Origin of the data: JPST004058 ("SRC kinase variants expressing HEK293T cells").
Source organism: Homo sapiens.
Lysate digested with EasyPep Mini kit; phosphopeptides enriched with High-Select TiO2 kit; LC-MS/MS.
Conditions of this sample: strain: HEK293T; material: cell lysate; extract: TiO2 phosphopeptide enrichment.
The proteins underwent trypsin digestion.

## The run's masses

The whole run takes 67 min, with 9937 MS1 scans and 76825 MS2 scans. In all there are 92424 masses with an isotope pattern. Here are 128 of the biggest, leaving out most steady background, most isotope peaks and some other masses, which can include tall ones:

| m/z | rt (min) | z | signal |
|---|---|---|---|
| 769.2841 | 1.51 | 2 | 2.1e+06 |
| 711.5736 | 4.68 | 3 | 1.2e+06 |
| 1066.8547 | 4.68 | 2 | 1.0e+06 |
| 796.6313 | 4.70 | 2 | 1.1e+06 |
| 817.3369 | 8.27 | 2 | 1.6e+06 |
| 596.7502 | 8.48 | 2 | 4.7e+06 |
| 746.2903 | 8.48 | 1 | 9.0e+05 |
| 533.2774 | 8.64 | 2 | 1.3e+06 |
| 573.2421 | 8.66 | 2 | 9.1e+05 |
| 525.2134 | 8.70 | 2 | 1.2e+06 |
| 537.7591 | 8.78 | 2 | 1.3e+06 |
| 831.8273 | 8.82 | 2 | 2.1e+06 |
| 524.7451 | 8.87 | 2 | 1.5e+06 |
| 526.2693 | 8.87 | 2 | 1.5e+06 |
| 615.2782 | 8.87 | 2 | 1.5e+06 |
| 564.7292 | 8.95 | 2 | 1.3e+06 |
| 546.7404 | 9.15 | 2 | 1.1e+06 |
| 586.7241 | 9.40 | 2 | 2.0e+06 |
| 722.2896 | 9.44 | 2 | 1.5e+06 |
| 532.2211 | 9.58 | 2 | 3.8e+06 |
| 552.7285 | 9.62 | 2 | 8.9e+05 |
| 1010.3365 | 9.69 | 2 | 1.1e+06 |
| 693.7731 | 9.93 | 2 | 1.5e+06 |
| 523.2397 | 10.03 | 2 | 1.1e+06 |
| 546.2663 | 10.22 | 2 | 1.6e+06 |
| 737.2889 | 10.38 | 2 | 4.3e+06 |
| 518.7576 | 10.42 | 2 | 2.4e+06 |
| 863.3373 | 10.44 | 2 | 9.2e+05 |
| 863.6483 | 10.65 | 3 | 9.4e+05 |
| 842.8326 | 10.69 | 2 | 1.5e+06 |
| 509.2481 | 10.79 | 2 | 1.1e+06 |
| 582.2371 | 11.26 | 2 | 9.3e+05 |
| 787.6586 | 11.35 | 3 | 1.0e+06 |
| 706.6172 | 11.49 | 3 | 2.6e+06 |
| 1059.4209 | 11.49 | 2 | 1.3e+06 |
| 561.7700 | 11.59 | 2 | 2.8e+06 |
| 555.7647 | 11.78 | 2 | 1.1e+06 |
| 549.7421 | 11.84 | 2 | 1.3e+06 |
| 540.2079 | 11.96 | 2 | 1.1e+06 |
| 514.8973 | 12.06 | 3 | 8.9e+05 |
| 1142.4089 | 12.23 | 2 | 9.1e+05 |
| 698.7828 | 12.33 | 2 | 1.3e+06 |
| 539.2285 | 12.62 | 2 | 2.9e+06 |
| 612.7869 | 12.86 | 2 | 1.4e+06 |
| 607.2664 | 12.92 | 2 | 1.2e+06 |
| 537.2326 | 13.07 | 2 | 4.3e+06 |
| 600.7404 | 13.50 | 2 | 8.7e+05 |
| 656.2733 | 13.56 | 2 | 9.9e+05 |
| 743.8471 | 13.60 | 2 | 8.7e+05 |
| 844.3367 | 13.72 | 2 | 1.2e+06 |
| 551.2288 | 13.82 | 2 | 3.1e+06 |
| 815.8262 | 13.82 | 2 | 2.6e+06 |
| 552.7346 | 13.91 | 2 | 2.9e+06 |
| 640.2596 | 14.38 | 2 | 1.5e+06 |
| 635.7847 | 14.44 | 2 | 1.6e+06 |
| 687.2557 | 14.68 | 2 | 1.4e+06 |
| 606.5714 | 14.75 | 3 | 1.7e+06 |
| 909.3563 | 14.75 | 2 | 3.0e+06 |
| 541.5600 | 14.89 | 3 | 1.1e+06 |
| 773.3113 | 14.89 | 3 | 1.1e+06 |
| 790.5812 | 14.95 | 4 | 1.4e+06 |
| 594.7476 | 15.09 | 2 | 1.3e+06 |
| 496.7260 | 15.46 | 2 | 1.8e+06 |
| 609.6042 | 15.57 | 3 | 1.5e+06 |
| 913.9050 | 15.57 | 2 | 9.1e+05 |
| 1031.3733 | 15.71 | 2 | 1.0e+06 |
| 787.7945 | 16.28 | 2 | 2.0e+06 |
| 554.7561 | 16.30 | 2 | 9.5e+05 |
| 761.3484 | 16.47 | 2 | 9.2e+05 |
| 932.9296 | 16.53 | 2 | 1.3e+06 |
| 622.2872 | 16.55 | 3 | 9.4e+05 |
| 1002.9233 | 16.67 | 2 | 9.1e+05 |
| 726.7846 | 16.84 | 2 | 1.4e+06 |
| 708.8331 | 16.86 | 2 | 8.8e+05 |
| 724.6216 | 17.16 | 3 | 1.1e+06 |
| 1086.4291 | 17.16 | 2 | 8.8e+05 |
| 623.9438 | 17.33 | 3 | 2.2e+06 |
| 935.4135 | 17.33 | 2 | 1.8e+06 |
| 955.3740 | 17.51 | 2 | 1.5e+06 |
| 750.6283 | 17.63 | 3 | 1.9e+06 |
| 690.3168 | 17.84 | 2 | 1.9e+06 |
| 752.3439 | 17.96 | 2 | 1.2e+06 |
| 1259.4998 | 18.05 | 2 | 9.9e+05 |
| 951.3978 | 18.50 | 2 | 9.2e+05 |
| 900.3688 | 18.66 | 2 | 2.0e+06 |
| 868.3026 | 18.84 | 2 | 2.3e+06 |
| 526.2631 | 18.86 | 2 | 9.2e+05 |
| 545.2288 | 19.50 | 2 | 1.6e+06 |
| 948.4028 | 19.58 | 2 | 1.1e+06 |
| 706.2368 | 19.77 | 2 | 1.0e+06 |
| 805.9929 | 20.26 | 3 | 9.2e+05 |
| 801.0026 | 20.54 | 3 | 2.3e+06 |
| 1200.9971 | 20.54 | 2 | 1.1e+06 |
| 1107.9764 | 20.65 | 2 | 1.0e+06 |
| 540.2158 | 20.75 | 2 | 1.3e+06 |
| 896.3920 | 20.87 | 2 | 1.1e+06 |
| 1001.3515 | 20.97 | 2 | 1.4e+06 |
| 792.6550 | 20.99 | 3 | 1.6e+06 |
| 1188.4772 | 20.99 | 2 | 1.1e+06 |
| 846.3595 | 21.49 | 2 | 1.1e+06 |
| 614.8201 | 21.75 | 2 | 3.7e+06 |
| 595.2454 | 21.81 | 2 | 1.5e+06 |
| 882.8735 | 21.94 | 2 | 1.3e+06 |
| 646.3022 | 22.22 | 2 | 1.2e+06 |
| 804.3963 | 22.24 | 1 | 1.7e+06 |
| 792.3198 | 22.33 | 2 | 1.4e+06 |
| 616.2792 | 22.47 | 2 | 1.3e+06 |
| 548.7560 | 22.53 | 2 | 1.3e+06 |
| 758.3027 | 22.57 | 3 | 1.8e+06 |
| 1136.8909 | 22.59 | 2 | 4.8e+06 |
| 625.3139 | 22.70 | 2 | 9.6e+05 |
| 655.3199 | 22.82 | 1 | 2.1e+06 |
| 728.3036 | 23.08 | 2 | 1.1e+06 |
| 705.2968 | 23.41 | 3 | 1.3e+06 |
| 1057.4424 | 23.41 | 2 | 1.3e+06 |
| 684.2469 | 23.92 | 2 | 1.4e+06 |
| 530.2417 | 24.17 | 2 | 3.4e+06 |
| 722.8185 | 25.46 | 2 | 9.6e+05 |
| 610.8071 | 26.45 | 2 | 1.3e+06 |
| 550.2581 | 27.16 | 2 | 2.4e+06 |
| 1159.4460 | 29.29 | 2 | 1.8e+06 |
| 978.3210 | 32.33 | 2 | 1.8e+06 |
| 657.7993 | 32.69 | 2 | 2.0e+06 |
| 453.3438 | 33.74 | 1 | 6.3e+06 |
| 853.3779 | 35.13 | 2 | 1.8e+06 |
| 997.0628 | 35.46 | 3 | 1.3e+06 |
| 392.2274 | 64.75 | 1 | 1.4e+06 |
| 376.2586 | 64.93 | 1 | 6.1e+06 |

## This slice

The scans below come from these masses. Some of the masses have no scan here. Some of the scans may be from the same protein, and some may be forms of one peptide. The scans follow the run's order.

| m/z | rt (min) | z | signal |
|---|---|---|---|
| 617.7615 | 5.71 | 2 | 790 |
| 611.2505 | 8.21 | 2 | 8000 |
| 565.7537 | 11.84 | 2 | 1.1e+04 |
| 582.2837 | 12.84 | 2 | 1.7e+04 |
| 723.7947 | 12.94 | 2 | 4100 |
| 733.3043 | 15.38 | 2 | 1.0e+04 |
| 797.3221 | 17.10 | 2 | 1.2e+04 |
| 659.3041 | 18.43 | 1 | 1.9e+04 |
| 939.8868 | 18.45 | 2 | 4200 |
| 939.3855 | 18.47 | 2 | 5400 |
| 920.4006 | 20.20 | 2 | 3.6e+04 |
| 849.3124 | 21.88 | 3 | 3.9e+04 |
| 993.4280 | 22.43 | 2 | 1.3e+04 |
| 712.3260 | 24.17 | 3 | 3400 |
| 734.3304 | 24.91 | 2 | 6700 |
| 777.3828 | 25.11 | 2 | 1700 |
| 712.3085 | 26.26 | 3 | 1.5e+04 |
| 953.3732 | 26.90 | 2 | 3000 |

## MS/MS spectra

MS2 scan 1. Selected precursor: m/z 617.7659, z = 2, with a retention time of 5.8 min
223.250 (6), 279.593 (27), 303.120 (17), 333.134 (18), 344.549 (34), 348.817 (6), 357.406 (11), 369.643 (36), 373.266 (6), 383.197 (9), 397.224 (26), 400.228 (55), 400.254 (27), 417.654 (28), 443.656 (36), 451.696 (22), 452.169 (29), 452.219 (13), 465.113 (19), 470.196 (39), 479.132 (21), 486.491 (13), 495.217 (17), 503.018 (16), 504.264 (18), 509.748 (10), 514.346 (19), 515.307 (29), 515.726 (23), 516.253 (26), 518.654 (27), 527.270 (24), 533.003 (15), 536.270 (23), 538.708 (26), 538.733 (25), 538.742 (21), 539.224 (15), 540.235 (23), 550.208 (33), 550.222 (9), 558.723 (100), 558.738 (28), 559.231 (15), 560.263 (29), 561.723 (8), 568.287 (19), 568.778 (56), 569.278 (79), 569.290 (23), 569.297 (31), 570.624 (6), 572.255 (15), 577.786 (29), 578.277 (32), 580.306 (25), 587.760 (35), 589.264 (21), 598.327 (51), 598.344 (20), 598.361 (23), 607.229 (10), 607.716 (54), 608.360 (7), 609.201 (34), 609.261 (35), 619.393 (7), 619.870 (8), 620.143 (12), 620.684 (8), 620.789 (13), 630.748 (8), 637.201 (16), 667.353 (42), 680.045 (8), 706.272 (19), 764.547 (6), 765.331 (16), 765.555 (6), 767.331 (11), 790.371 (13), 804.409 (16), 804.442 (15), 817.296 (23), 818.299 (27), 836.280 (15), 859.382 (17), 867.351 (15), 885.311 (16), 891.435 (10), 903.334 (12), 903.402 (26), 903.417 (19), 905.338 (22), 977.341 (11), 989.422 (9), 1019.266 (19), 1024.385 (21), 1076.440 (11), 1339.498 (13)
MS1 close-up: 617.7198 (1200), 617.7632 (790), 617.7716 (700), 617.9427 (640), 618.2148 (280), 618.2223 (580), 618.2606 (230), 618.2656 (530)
Annotated peaks: 400.228 [y3 +PQR] | 598.327 [y5 +PT] | 765.331 [y6 +S[+79.9663]] | 451.696 [y7^2 +H] | 989.422 [y8 +S] | 495.217 [y8^2] | 1076.440 [y9 +S] | 538.733 [y9^2] | 470.196 [b5] | 637.201 [b6 +S[+79.9663]] | 383.197 [y3-NH3] | 667.353 [y6-H3PO4] | 804.409 [y7-H3PO4] | 891.435 [y8-H3PO4] | 539.224 [b6-H3PO4] | 817.296 [b8-H2O] | 609.201 [a6] | 568.778 [prec-H3PO4^2] | 609.261 [prec-NH3^2] | 479.132 [internal-SSHS[+79.9663]]
Possible sequences: {"SASSHS[+79.9663]PTPQR": "99%"}

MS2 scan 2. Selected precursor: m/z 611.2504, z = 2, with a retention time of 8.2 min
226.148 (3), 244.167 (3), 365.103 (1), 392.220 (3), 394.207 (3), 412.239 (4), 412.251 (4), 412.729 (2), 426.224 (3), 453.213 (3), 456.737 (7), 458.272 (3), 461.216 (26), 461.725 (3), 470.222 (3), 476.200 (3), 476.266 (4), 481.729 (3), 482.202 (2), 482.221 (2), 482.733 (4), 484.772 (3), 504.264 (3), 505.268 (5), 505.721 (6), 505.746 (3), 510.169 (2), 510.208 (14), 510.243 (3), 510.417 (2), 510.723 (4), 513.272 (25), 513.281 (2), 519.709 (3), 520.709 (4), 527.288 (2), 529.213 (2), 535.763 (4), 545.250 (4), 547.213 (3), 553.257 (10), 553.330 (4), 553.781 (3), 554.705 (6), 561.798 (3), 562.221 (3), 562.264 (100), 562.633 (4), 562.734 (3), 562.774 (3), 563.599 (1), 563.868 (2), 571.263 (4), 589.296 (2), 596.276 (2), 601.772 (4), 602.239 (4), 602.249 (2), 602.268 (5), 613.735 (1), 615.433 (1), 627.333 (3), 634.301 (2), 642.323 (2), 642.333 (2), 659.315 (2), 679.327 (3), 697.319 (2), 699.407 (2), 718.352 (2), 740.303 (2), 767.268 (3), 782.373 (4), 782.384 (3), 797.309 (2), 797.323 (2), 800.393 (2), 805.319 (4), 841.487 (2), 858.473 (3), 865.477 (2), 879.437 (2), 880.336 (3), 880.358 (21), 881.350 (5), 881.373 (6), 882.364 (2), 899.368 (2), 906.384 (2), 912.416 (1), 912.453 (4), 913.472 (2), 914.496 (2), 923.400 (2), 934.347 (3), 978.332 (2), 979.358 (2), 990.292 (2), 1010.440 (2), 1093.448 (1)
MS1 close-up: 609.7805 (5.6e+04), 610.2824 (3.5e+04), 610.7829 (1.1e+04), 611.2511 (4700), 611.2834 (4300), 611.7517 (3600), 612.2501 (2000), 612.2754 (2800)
Annotated peaks: 244.167 [y2 +PK] | 482.202 [y4 +GT[+79.9663]] | 934.347 [y7 +ERS[+79.9663]] | 554.705 [y9^2 +SS] | 740.303 [b6] | 797.323 [b7 +G] | 978.332 [b8 +T[+79.9663]] | 923.400 [y8-H3PO4] | 1010.440 [y9-H3PO4] | 505.721 [y9-H3PO4^2] | 642.323 [b6-H3PO4] | 880.358 [b8-H3PO4] | 562.264 [prec-H3PO4^2] | 602.249 [prec-H2O^2] | 510.169 [internal-ERS[+79.9663]G]
Possible sequences: {"ISSERS[+79.9663]GT[+79.9663]PK": "60%", "ISS[+79.9663]ERSGT[+79.9663]PK": "25%", "IS[+79.9663]SERSGT[+79.9663]PK": "15%"}
The peaks do not settle the modification site.

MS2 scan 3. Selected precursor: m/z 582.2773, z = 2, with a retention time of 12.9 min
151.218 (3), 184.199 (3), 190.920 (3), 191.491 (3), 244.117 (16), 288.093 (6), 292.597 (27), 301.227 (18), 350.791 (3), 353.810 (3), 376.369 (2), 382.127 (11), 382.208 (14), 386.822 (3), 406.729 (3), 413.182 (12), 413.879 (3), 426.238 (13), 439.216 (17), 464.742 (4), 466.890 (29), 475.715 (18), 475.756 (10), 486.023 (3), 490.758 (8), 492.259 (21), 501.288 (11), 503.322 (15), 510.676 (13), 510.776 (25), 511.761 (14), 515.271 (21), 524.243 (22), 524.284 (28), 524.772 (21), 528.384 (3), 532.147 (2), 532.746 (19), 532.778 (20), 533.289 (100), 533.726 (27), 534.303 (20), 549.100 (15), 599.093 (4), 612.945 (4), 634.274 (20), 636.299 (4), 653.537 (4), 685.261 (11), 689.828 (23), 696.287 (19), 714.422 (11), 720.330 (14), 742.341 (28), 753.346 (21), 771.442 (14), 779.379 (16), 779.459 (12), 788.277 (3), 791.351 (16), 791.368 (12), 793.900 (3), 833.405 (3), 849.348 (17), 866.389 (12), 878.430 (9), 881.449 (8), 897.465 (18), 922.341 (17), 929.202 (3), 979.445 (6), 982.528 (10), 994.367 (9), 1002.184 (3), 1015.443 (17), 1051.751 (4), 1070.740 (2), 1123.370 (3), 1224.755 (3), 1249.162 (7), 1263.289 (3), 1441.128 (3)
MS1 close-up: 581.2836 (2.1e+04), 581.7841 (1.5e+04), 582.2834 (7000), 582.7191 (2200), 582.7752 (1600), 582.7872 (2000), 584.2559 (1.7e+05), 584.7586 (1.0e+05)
Annotated peaks: 503.322 [y4] | 714.422 [y6 +PN] | 771.442 [y7 +G] | 982.528 [y9 +PN] | 791.368 [b8-H3PO4] | 533.289 [prec-H3PO4^2]
Possible sequences: {"T[+79.9663]PNGPNIDKK": "98%"}

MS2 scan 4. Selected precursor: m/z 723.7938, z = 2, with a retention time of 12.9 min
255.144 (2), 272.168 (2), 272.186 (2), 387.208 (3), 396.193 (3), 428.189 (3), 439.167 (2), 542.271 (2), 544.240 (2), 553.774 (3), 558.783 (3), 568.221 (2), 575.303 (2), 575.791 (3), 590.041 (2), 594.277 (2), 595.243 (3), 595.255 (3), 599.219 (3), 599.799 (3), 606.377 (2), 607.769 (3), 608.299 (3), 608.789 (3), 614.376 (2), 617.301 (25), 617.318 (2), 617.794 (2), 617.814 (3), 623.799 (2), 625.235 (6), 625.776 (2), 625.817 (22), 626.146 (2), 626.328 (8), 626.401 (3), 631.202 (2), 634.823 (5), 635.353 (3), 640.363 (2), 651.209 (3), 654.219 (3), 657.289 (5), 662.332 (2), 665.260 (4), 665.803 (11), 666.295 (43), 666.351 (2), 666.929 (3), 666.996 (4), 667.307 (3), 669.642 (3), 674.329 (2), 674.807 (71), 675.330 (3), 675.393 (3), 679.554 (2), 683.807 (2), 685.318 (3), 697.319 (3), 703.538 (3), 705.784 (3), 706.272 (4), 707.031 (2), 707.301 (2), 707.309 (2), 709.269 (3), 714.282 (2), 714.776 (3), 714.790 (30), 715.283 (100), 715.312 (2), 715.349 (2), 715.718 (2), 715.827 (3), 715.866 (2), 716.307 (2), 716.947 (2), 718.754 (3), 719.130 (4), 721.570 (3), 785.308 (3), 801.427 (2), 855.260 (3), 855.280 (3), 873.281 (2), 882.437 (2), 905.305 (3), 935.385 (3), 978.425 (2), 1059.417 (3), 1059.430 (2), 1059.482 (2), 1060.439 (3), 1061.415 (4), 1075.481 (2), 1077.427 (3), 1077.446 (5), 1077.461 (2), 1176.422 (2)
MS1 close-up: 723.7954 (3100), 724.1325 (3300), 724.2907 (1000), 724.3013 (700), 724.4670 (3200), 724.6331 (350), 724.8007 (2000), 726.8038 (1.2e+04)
Annotated peaks: 272.168 [y2 +PR] | 439.167 [y3 +S[+79.9663]] | 568.221 [y4 +E] | 625.235 [y5 +G] | 905.305 [y7 +S[+79.9663]L] | 595.243 [y9^2 +RQ] | 542.271 [b4] | 709.269 [b5 +S[+79.9663]] | 255.144 [y2-NH3] | 935.385 [y8-H3PO4] | 396.193 [b3-H2O] | 1077.427 [b9-H3PO4] | 674.807 [prec-H3PO4^2] | 714.790 [prec-H2O^2] | 715.283 [prec-NH3^2]
Possible sequences: {"QERQS[+79.9663]LGES[+79.9663]PR": "99%"}

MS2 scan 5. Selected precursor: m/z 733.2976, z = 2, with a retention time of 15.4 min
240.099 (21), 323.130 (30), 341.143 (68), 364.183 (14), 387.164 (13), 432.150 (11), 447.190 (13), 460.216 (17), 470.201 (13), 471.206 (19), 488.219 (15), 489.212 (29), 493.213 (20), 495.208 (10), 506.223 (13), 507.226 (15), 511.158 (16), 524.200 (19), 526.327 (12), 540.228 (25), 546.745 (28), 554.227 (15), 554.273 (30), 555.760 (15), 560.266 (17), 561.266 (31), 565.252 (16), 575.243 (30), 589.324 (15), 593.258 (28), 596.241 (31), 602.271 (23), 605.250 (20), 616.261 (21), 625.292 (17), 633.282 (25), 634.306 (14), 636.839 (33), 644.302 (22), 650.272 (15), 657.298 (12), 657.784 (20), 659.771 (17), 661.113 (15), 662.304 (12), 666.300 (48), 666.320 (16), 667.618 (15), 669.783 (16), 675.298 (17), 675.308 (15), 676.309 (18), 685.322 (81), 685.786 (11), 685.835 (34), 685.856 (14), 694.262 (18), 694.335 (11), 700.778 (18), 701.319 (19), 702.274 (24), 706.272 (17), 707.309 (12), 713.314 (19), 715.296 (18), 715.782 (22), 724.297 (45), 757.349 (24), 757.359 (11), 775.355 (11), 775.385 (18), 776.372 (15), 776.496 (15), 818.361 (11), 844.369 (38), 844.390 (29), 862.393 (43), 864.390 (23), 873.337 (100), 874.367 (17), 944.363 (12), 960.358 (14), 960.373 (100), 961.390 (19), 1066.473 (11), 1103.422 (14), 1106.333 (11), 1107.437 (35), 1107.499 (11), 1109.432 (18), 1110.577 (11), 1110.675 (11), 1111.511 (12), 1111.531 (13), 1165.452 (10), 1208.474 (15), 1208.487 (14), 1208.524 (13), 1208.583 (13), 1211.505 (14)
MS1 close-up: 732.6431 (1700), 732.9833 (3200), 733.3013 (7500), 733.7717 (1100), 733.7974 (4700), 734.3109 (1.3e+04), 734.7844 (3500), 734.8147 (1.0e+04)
Annotated peaks: 873.337 [y8] | 960.373 [y9 +S] | 1107.437 [y10 +F] | 554.227 [y10^2] | 1208.487 [y11 +T] | 506.223 [b4] | 593.258 [b5 +S] | 650.272 [b6 +G] | 707.309 [b7 +G] | 1103.422 [b10 +TS[+79.9663]Q] | 560.266 [y5-H3PO4] | 775.355 [y8-H3PO4] | 862.393 [y9-H3PO4] | 555.760 [y11-H3PO4^2] | 596.241 [y11-NH3^2] | 659.771 [y12-H2O^2] | 240.099 [b2-H2O] | 341.143 [b3-H2O] | 488.219 [b4-H2O] | 575.243 [b5-H2O] | 724.297 [prec-H2O^2]
Possible sequences: {"EQTFSGGTS[+79.9663]QDTK": "60%", "EQTFSGGTSQDT[+79.9663]K": "30%", "EQTFSGGT[+79.9663]SQDTK": "5%"}
The peaks do not settle the modification site.

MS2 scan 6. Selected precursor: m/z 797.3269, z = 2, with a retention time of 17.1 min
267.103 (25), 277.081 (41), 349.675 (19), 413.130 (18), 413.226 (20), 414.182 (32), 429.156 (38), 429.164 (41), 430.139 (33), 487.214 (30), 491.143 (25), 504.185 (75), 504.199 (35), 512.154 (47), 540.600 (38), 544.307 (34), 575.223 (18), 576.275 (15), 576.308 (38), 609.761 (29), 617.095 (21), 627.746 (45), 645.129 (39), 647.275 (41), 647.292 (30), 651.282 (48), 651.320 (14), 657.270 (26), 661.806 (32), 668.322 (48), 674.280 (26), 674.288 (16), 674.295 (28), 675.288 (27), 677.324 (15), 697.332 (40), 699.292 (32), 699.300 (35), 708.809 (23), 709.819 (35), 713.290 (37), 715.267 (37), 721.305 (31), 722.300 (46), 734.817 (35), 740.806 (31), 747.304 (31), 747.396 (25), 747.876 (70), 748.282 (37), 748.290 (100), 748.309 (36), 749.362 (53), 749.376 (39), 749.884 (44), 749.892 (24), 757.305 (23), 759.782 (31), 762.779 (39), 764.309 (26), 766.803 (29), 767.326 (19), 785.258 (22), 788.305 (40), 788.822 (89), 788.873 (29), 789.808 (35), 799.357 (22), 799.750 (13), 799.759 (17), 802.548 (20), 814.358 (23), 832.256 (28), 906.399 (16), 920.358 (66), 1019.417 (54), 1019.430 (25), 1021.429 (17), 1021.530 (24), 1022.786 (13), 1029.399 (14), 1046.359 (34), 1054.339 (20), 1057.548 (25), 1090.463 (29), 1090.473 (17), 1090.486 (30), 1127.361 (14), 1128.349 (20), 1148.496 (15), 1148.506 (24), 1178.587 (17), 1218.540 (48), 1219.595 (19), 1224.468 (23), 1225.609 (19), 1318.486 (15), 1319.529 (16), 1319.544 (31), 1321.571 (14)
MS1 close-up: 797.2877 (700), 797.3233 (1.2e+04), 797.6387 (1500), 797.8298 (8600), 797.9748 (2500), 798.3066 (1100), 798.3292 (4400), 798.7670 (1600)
Annotated peaks: 576.275 [y4] | 677.324 [y5 +T] | 920.358 [y6 +Y[+79.9663]] | 1019.430 [y7 +V] | 1090.463 [y8 +A] | 1218.540 [y10 +AG] | 609.761 [y10^2] | 1319.544 [y11 +T] | 504.185 [b5] | 575.223 [b6 +A] | 674.295 [b7 +V] | 1318.486 [b11] | 651.282 [y11-H2O^2] | 429.156 [b4-H2O] | 430.139 [b4-NH3] | 657.270 [b7-NH3] | 715.267 [b12-H2O^2] | 788.305 [prec-H2O^2] | 788.822 [prec-NH3^2]
Possible sequences: {"NC[+57.0215]TAGAVY[+79.9663]TYHEK": "95%"}

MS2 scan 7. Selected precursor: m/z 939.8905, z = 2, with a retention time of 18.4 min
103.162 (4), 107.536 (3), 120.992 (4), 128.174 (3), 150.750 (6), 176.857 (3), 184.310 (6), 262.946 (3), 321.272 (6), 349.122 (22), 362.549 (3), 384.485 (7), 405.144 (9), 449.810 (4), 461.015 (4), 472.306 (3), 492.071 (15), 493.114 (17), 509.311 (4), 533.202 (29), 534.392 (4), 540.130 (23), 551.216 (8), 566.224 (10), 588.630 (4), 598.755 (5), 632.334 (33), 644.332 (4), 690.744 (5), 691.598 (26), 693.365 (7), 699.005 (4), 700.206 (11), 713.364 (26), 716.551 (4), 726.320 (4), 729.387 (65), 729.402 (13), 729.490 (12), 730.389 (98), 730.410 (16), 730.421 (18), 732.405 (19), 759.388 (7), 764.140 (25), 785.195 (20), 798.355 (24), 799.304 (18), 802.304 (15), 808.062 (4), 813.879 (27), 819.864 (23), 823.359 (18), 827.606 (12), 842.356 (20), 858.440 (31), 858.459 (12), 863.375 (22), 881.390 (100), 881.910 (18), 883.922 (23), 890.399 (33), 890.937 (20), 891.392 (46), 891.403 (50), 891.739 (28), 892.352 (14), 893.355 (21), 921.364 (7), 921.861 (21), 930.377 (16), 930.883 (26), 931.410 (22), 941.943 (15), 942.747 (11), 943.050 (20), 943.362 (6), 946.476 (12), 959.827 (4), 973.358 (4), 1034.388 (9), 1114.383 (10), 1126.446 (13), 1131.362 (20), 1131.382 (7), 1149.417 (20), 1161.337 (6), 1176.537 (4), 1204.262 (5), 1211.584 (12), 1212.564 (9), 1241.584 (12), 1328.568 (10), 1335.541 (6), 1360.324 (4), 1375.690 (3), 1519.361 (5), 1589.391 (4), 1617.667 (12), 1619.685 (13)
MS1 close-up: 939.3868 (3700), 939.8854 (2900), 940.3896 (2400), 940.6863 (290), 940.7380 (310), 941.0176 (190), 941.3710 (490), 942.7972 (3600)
Annotated peaks: no ion series assigned
Possible sequences: unknown

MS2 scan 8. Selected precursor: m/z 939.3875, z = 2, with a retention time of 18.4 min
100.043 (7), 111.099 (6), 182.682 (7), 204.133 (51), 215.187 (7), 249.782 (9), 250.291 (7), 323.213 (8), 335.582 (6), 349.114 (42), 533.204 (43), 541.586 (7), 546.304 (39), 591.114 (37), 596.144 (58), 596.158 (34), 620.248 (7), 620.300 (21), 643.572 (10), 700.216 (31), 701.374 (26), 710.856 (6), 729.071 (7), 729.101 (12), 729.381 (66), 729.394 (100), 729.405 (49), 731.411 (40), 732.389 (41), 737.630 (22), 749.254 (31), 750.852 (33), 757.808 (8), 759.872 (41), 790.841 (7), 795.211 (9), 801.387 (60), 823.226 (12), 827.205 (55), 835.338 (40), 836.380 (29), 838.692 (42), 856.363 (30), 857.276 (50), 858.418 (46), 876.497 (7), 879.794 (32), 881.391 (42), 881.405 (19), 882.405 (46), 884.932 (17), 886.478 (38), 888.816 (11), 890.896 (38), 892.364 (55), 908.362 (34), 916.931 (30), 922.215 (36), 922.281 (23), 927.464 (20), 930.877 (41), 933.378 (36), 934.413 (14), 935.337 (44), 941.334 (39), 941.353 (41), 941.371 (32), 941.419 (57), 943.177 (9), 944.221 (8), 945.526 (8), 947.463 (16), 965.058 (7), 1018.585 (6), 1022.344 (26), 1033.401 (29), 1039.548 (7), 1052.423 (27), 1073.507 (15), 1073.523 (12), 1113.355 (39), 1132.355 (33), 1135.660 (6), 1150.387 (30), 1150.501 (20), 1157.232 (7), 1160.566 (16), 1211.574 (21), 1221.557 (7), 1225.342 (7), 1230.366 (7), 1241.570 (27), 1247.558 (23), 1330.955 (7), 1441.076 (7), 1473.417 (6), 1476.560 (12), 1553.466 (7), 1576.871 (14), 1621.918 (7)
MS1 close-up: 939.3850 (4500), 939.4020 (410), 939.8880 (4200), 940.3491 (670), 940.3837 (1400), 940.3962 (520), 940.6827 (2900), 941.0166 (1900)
Annotated peaks: 729.394 [y6] | 858.418 [y7 +E] | 1073.523 [y9 +QS] | 1160.566 [y10 +S] | 349.114 [b3 +C[+57.0215]TS] | 927.464 [y8-H2O] | 533.204 [b5-H3PO4] | 835.338 [b8-H3PO4] | 1132.355 [b10-NH3] | 930.877 [prec-NH3^2]
Possible sequences: {"C[+57.0215]TST[+79.9663]TSSQSEPSEQLR": "50%", "C[+57.0215]TSTT[+79.9663]SSQSEPSEQLR": "15%", "C[+57.0215]TSTTS[+79.9663]SQSEPSEQLR": "10%", "C[+57.0215]TS[+79.9663]TTSSQSEPSEQLR": "5%"}
The peaks do not settle the modification site.

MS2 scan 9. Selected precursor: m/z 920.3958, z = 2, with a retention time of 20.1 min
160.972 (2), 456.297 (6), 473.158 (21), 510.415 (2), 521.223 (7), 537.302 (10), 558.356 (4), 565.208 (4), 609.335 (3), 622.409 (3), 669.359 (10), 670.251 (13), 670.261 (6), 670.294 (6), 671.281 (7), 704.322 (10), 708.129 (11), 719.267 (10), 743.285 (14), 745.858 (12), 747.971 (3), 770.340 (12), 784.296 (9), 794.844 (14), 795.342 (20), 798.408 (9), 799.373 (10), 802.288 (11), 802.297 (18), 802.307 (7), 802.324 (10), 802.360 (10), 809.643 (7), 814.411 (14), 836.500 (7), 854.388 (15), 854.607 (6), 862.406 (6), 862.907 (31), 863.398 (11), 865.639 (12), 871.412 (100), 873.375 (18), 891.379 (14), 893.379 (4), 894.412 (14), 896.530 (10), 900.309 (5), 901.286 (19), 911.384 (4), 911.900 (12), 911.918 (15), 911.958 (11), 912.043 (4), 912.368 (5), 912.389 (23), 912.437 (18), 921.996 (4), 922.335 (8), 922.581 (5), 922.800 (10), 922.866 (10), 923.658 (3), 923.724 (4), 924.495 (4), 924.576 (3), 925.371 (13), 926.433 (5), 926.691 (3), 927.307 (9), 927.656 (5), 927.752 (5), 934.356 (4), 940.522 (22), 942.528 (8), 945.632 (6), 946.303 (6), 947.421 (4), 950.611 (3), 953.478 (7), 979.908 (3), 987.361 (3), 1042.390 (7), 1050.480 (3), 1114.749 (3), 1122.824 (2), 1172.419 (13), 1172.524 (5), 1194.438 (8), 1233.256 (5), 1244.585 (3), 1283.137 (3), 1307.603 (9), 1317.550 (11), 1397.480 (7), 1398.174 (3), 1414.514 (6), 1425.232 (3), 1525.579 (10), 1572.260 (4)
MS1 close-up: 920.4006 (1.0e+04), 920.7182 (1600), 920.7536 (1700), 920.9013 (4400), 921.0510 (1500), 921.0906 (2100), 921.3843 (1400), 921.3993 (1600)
Annotated peaks: 670.251 [y6] | 784.296 [y7 +N] | 1042.390 [y9 +EE] | 1414.514 [y12 +QDE] | 743.285 [y13^2 +A] | 669.359 [b7] | 798.408 [b8 +E] | 799.373 [b15^2] | 1397.480 [y12-NH3] | 537.302 [b6-NH3] | 871.412 [prec-H3PO4^2] | 911.384 [prec-H2O^2]
Possible sequences: {"LAAVAQDEEENPSRSS[+79.9663]G": "35%", "LAAVAQDEEENPSRS[+79.9663]SG": "30%", "LAAVAQDEEENPS[+79.9663]RSSG": "25%"}
The peaks do not settle the modification site.

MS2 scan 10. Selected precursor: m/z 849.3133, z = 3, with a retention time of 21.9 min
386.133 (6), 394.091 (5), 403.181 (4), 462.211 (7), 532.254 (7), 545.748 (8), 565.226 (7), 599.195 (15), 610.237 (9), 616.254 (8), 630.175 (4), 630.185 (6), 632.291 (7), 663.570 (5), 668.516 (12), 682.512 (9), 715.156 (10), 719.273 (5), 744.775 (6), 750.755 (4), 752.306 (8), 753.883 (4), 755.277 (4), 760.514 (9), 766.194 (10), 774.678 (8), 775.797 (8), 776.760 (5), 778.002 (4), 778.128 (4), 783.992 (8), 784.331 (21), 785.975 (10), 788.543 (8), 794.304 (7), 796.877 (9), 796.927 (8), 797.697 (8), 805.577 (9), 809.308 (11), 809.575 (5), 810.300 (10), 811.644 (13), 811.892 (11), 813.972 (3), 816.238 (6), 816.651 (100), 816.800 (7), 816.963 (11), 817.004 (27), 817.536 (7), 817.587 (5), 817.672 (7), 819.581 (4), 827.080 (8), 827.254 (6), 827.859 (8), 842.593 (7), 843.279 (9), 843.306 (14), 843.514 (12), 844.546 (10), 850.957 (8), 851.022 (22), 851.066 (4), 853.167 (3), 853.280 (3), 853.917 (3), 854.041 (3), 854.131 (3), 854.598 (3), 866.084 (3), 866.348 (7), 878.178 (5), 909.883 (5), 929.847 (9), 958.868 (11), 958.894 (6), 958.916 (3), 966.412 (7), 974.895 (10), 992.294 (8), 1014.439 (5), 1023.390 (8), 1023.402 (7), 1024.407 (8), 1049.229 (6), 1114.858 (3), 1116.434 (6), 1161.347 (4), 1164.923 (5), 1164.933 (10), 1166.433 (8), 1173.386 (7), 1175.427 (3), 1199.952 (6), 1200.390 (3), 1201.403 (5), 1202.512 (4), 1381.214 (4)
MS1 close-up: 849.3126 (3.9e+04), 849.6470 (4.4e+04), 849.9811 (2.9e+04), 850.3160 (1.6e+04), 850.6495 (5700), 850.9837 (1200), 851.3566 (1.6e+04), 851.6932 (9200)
Annotated peaks: 565.226 [y9^2] | 744.775 [y12^2 +DDE] | 809.308 [y13^2 +E] | 958.868 [y16^2 +GEI] | 1023.390 [y17^2 +E] | 1116.434 [y19^2 +GE] | 630.185 [b5] | 816.238 [b7 +GE] | 1173.386 [b10 +IED] | 1200.390 [b20^2] | 909.883 [y16-H3PO4^2] | 816.651 [prec-H3PO4^3] | 843.306 [prec-H2O^3]
Possible sequences: {"FS[+79.9663]GEEGEIEDDES[+79.9663]GTENREEK": "50%", "FS[+79.9663]GEEGEIEDDESGT[+79.9663]ENREEK": "40%"}
The peaks do not settle the modification site.

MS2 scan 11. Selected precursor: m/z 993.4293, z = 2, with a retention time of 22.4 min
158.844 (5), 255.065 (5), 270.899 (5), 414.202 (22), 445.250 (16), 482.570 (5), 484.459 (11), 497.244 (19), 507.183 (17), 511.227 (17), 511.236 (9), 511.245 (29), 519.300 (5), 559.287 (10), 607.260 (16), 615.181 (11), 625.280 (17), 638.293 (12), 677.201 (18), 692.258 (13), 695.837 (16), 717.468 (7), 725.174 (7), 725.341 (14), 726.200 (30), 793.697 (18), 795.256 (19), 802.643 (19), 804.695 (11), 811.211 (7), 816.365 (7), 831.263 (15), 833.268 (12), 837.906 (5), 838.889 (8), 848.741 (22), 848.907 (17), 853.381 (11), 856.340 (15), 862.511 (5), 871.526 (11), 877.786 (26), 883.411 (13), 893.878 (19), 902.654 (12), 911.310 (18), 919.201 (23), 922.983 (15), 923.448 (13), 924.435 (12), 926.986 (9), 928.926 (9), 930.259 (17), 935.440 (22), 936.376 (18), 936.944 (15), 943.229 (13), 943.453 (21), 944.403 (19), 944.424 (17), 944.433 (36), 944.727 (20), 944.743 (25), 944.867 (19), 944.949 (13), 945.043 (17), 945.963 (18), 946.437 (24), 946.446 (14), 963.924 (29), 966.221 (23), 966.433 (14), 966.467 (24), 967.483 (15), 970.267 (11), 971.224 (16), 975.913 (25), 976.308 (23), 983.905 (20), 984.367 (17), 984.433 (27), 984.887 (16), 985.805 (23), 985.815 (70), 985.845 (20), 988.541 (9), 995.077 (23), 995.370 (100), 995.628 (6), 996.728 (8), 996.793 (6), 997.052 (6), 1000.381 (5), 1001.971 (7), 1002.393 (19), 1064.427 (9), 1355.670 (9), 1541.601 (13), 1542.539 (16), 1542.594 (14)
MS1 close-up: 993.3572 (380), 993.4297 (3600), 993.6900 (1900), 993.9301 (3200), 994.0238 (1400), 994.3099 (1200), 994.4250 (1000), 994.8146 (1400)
Annotated peaks: 1002.393 [y8] | 511.236 [b4] | 883.411 [b7 +KDE] | 984.433 [b8 +T] | 607.260 [y5-H3PO4] | 625.280 [y11-H3PO4^2] | 966.433 [b8-H2O] | 944.433 [prec-H3PO4^2]
Possible sequences: {"MHIEKDETPLST[+79.9663]PT[+79.9663]AR": "50%", "MHIEKDETPLS[+79.9663]T[+79.9663]PTAR": "15%", "MHIEKDETPLS[+79.9663]TPT[+79.9663]AR": "15%"}
The peaks do not settle the modification site.

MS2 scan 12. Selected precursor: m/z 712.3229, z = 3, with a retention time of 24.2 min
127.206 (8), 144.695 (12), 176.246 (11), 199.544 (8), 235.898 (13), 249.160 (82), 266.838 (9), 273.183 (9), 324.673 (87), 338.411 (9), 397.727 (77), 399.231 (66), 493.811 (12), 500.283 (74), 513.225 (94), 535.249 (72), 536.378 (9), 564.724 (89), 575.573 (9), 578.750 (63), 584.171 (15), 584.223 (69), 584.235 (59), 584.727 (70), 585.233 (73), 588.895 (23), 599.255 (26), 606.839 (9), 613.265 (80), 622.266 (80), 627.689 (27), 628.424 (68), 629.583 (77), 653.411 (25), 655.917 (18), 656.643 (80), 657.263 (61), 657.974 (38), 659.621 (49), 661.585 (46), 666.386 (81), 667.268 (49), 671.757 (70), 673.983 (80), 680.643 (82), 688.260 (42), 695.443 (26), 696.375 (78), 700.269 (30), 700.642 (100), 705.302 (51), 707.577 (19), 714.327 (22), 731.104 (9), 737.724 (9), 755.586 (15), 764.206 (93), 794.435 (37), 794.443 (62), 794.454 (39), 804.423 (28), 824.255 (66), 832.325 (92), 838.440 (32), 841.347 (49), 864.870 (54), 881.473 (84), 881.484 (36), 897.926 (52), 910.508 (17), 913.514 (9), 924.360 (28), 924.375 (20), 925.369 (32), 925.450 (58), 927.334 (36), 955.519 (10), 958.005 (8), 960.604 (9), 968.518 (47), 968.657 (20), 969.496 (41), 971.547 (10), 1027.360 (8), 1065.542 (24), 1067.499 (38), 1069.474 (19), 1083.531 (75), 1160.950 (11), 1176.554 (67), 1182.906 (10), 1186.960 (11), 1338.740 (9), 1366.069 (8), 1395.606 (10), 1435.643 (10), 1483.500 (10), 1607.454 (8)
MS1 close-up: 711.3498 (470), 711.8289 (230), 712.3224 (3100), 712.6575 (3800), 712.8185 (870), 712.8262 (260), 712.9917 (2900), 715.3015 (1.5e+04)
Annotated peaks: 794.443 [y7] | 397.727 [y7^2] | 881.473 [y8 +S] | 968.518 [y9 +S] | 1083.531 [y10 +D] | 399.231 [b3 +LER] | 500.283 [b4 +T] | 667.268 [b5 +S[+79.9663]] | 924.360 [b7 +PC[+57.0215]] | 584.223 [b9^2 +QD] | 1065.542 [y10-H2O] | 897.926 [y16-H3PO4^2] | 1069.474 [b9-H3PO4] | 535.249 [b9-H3PO4^2] | 578.750 [b10-H3PO4^2] | 622.266 [b11-H3PO4^2] | 584.727 [b9^2 iso1] | 585.233 [b9^2 iso2] | 925.369 [b7 iso1]
Possible sequences: {"LERTS[+79.9663]PC[+57.0215]QDSSVNYGITK": "98%"}

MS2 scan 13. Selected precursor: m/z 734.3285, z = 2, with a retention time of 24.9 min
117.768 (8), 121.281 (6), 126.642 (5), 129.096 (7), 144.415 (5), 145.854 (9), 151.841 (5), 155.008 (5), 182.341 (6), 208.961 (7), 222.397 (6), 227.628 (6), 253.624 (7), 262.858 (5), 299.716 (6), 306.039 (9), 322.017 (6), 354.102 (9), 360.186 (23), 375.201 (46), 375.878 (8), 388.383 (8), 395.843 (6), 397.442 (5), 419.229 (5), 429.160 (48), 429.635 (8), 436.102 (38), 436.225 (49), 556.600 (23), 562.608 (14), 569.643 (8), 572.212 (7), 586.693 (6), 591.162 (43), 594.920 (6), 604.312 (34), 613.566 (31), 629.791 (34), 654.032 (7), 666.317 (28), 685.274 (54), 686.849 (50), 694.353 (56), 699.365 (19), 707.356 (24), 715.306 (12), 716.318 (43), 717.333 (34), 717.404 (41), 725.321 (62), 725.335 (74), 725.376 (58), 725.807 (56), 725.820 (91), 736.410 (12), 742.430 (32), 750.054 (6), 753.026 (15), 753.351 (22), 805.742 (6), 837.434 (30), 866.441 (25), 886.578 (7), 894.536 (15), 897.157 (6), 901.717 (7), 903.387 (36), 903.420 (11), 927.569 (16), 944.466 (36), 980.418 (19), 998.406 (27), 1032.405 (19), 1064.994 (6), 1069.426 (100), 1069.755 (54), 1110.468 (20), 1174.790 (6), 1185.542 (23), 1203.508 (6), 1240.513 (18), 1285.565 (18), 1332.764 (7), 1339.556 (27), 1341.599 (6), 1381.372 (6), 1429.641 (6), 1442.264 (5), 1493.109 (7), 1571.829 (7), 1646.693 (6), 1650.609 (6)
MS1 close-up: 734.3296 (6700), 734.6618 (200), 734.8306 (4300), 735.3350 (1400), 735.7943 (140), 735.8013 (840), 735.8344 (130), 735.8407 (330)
Annotated peaks: 436.225 [y3 +FNR] | 666.317 [y5 +TE] | 753.351 [y6 +S] | 866.441 [y7 +I] | 1339.556 [y10 +TEY[+79.9663]] | 715.306 [b5] | 903.387 [b7 +ST] | 725.321 [prec-H2O^2] | 725.820 [prec-NH3^2]
Possible sequences: {"KTEY[+79.9663]ISTEFNR": "98%"}

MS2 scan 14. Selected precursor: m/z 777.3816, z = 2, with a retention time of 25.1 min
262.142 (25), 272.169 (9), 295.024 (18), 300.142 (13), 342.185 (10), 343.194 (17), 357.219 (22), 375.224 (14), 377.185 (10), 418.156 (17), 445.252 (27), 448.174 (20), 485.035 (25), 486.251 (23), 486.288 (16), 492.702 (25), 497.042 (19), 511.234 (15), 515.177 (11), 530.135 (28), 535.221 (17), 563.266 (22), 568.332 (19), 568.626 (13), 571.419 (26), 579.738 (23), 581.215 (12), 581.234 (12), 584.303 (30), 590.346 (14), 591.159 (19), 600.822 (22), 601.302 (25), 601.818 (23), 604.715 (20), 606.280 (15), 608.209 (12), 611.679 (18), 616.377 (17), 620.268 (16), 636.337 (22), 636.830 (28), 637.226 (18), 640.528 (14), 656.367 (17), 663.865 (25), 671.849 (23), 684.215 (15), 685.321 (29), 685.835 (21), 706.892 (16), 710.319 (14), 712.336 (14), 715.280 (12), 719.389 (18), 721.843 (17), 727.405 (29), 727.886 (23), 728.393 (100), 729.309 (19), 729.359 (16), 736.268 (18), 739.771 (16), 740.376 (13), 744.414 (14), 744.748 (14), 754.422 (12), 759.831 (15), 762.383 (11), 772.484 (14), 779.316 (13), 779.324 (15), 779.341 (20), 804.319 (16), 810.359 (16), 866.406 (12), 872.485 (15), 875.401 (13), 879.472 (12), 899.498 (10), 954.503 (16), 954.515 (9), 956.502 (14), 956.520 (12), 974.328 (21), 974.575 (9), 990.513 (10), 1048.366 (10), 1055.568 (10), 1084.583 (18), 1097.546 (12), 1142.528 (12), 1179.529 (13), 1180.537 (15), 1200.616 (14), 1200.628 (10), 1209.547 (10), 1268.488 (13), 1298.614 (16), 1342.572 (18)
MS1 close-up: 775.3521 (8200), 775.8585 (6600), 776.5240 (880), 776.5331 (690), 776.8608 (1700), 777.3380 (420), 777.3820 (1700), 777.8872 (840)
Annotated peaks: 375.224 [y3 +EVK] | 616.377 [y5 +LQ] | 744.414 [y6 +Q] | 872.485 [y7 +Q] | 606.280 [y10^2 +AS[+79.9663]T] | 1298.614 [y11 +S] | 685.321 [y12^2 +A] | 343.194 [b4] | 581.234 [b6 +AS[+79.9663]] | 1179.529 [b11] | 357.219 [y3-H2O] | 486.251 [y4-NH3] | 727.405 [y6-NH3] | 956.502 [y8-NH3] | 1200.628 [y11-H3PO4] | 600.822 [y11-H3PO4^2] | 636.337 [y12-H3PO4^2] | 671.849 [y13-H3PO4^2] | 712.336 [y13-NH3^2] | 584.303 [b7-H3PO4] | 728.393 [prec-H3PO4^2] | 1180.537 [b11 iso1]
Possible sequences: {"LAASAS[+79.9663]TQQLQEVK": "55%", "LAAS[+79.9663]ASTQQLQEVK": "40%", "LAASAST[+79.9663]QQLQEVK": "5%"}
The peaks do not settle the modification site.

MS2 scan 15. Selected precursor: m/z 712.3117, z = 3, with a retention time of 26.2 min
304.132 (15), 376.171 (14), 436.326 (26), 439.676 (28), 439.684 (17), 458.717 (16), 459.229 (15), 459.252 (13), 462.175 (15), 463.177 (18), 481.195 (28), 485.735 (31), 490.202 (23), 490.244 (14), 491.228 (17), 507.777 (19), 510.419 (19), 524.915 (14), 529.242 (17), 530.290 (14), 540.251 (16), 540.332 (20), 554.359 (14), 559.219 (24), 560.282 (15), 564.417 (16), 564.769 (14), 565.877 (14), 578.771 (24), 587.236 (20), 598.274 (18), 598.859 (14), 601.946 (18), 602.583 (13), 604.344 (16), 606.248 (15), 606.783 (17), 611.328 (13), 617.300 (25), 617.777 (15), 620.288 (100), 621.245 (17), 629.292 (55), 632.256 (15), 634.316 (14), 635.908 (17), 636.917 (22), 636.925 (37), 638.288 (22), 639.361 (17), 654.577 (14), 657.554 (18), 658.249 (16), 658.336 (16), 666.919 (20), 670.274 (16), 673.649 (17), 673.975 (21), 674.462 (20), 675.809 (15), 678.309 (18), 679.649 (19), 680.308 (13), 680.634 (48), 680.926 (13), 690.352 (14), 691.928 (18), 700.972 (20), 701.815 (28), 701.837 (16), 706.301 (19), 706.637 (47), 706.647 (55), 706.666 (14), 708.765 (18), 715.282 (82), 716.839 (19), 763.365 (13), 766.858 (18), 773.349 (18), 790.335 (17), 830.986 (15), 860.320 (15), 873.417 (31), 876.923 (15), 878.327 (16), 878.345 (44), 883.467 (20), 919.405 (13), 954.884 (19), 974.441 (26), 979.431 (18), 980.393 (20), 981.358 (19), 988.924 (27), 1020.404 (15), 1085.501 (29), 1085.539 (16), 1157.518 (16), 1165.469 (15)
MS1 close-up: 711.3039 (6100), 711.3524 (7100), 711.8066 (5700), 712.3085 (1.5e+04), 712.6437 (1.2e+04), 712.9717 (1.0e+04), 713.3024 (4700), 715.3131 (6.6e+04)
Annotated peaks: 658.249 [y6] | 715.282 [y7 +G] | 878.345 [y8 +Y] | 439.676 [y8^2] | 490.202 [y9^2 +T] | 1165.469 [y11 +DA] | 988.924 [y18^2] | 462.175 [b5] | 873.417 [b8 +KPW] | 485.735 [b9^2 +P] | 1085.501 [b10 +D] | 578.771 [b11^2 +A] | 629.292 [b12^2 +T] | 459.229 [y5-H3PO4] | 560.282 [y6-H3PO4] | 617.300 [y7-H3PO4] | 860.320 [y8-H2O] | 481.195 [y9-H2O^2] | 675.809 [y13-H3PO4^2] | 980.393 [y18-NH3^2] | 620.288 [b12-H2O^2] | 701.815 [b13-H2O^2] | 679.649 [prec-H3PO4^3] | 706.301 [prec-H2O^3] | 706.637 [prec-NH3^3]
Possible sequences: {"ASESSKPWPDATYGTGS[+79.9663]ASR": "60%", "ASESSKPWPDATYGTGSAS[+79.9663]R": "35%"}
The peaks do not settle the modification site.

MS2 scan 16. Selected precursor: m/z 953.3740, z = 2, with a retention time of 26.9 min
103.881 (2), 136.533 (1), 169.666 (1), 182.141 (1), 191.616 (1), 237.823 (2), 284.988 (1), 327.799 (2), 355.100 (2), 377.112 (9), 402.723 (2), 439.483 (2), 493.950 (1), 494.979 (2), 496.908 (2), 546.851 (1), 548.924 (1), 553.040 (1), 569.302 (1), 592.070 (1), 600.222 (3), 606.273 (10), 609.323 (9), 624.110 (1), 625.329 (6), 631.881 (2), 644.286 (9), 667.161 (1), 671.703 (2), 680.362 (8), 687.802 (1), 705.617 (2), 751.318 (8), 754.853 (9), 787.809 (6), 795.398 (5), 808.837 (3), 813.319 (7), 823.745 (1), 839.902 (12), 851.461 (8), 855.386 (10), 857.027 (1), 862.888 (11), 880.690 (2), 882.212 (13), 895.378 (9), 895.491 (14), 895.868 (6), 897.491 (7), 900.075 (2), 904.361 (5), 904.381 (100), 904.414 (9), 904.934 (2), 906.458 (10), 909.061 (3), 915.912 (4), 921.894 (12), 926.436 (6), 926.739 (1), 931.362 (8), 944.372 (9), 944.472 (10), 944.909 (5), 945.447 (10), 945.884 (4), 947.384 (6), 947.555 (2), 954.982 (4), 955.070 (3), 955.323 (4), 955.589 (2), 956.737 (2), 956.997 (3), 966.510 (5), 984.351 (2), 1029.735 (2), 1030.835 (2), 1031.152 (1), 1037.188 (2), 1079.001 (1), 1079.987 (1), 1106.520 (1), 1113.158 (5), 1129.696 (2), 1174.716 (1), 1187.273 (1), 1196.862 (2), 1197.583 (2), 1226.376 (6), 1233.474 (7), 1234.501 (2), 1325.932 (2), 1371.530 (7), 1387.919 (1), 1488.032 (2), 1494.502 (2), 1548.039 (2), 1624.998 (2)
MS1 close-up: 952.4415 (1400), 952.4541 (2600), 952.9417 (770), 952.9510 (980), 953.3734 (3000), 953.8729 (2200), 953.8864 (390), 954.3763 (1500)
Annotated peaks: 609.323 [y5] | 680.362 [y6 +A] | 795.398 [y7 +D] | 926.436 [y8 +M] | 813.319 [b7] | 1226.376 [b10 +S[+79.9663]MD] | 600.222 [b11-H3PO4^2] | 904.381 [prec-H3PO4^2] | 944.372 [prec-H2O^2]
Possible sequences: {"T[+79.9663]RTSSEAS[+79.9663]MDAAYLDK": "45%", "TRTSS[+79.9663]EAS[+79.9663]MDAAYLDK": "15%", "TRTS[+79.9663]SEAS[+79.9663]MDAAYLDK": "10%", "TRT[+79.9663]SSEAS[+79.9663]MDAAYLDK": "5%"}
The peaks do not settle the modification site.

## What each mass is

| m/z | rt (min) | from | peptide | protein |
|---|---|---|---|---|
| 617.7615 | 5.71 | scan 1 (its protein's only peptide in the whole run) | SASSHS[+79.9663]PTPQR | DNM2 (rests on one peptide) |
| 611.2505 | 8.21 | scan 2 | ISSERS[+79.9663]GT[+79.9663]PK (site uncertain) | RAI14 |
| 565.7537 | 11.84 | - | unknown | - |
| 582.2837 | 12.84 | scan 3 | T[+79.9663]PNGPNIDKK | HSPH1 |
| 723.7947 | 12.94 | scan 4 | QERQS[+79.9663]LGES[+79.9663]PR | ABLIM1 |
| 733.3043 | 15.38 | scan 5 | EQTFSGGTS[+79.9663]QDTK (site uncertain) | THRAP3 |
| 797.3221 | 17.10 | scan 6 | NC[+57.0215]TAGAVY[+79.9663]TYHEK | NOSIP |
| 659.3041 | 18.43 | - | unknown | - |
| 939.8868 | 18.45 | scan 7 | unknown | - |
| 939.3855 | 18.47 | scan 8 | C[+57.0215]TST[+79.9663]TSSQSEPSEQLR (site uncertain) | RAD54L2 |
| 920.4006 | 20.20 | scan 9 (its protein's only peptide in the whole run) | LAAVAQDEEENPSRSS[+79.9663]G (site uncertain) | RGPD8 (rests on one peptide) |
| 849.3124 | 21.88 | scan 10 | FS[+79.9663]GEEGEIEDDES[+79.9663]GTENREEK (site uncertain) | THRAP3 |
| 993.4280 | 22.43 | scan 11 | MHIEKDETPLST[+79.9663]PT[+79.9663]AR (only a guess) | DACH1, if the peptide is right |
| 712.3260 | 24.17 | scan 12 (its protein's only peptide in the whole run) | LERTS[+79.9663]PC[+57.0215]QDSSVNYGITK | ALX1 (rests on one peptide) |
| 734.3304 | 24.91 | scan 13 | KTEY[+79.9663]ISTEFNR | PAF1 |
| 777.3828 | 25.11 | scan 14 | LAASAS[+79.9663]TQQLQEVK (site uncertain) | KIF20A |
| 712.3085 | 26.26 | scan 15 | ASESSKPWPDATYGTGS[+79.9663]ASR (site uncertain) | THRAP3 |
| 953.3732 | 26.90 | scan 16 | T[+79.9663]RTSSEAS[+79.9663]MDAAYLDK (site uncertain) | OBI1 |

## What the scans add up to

- Scans 5, 10 and 15: 3 peptides of Thyroid hormone receptor-associated protein 3 (THRAP3, Q9Y2W1). These scans cover residues 203-235 and 927-947 of its 955 residues.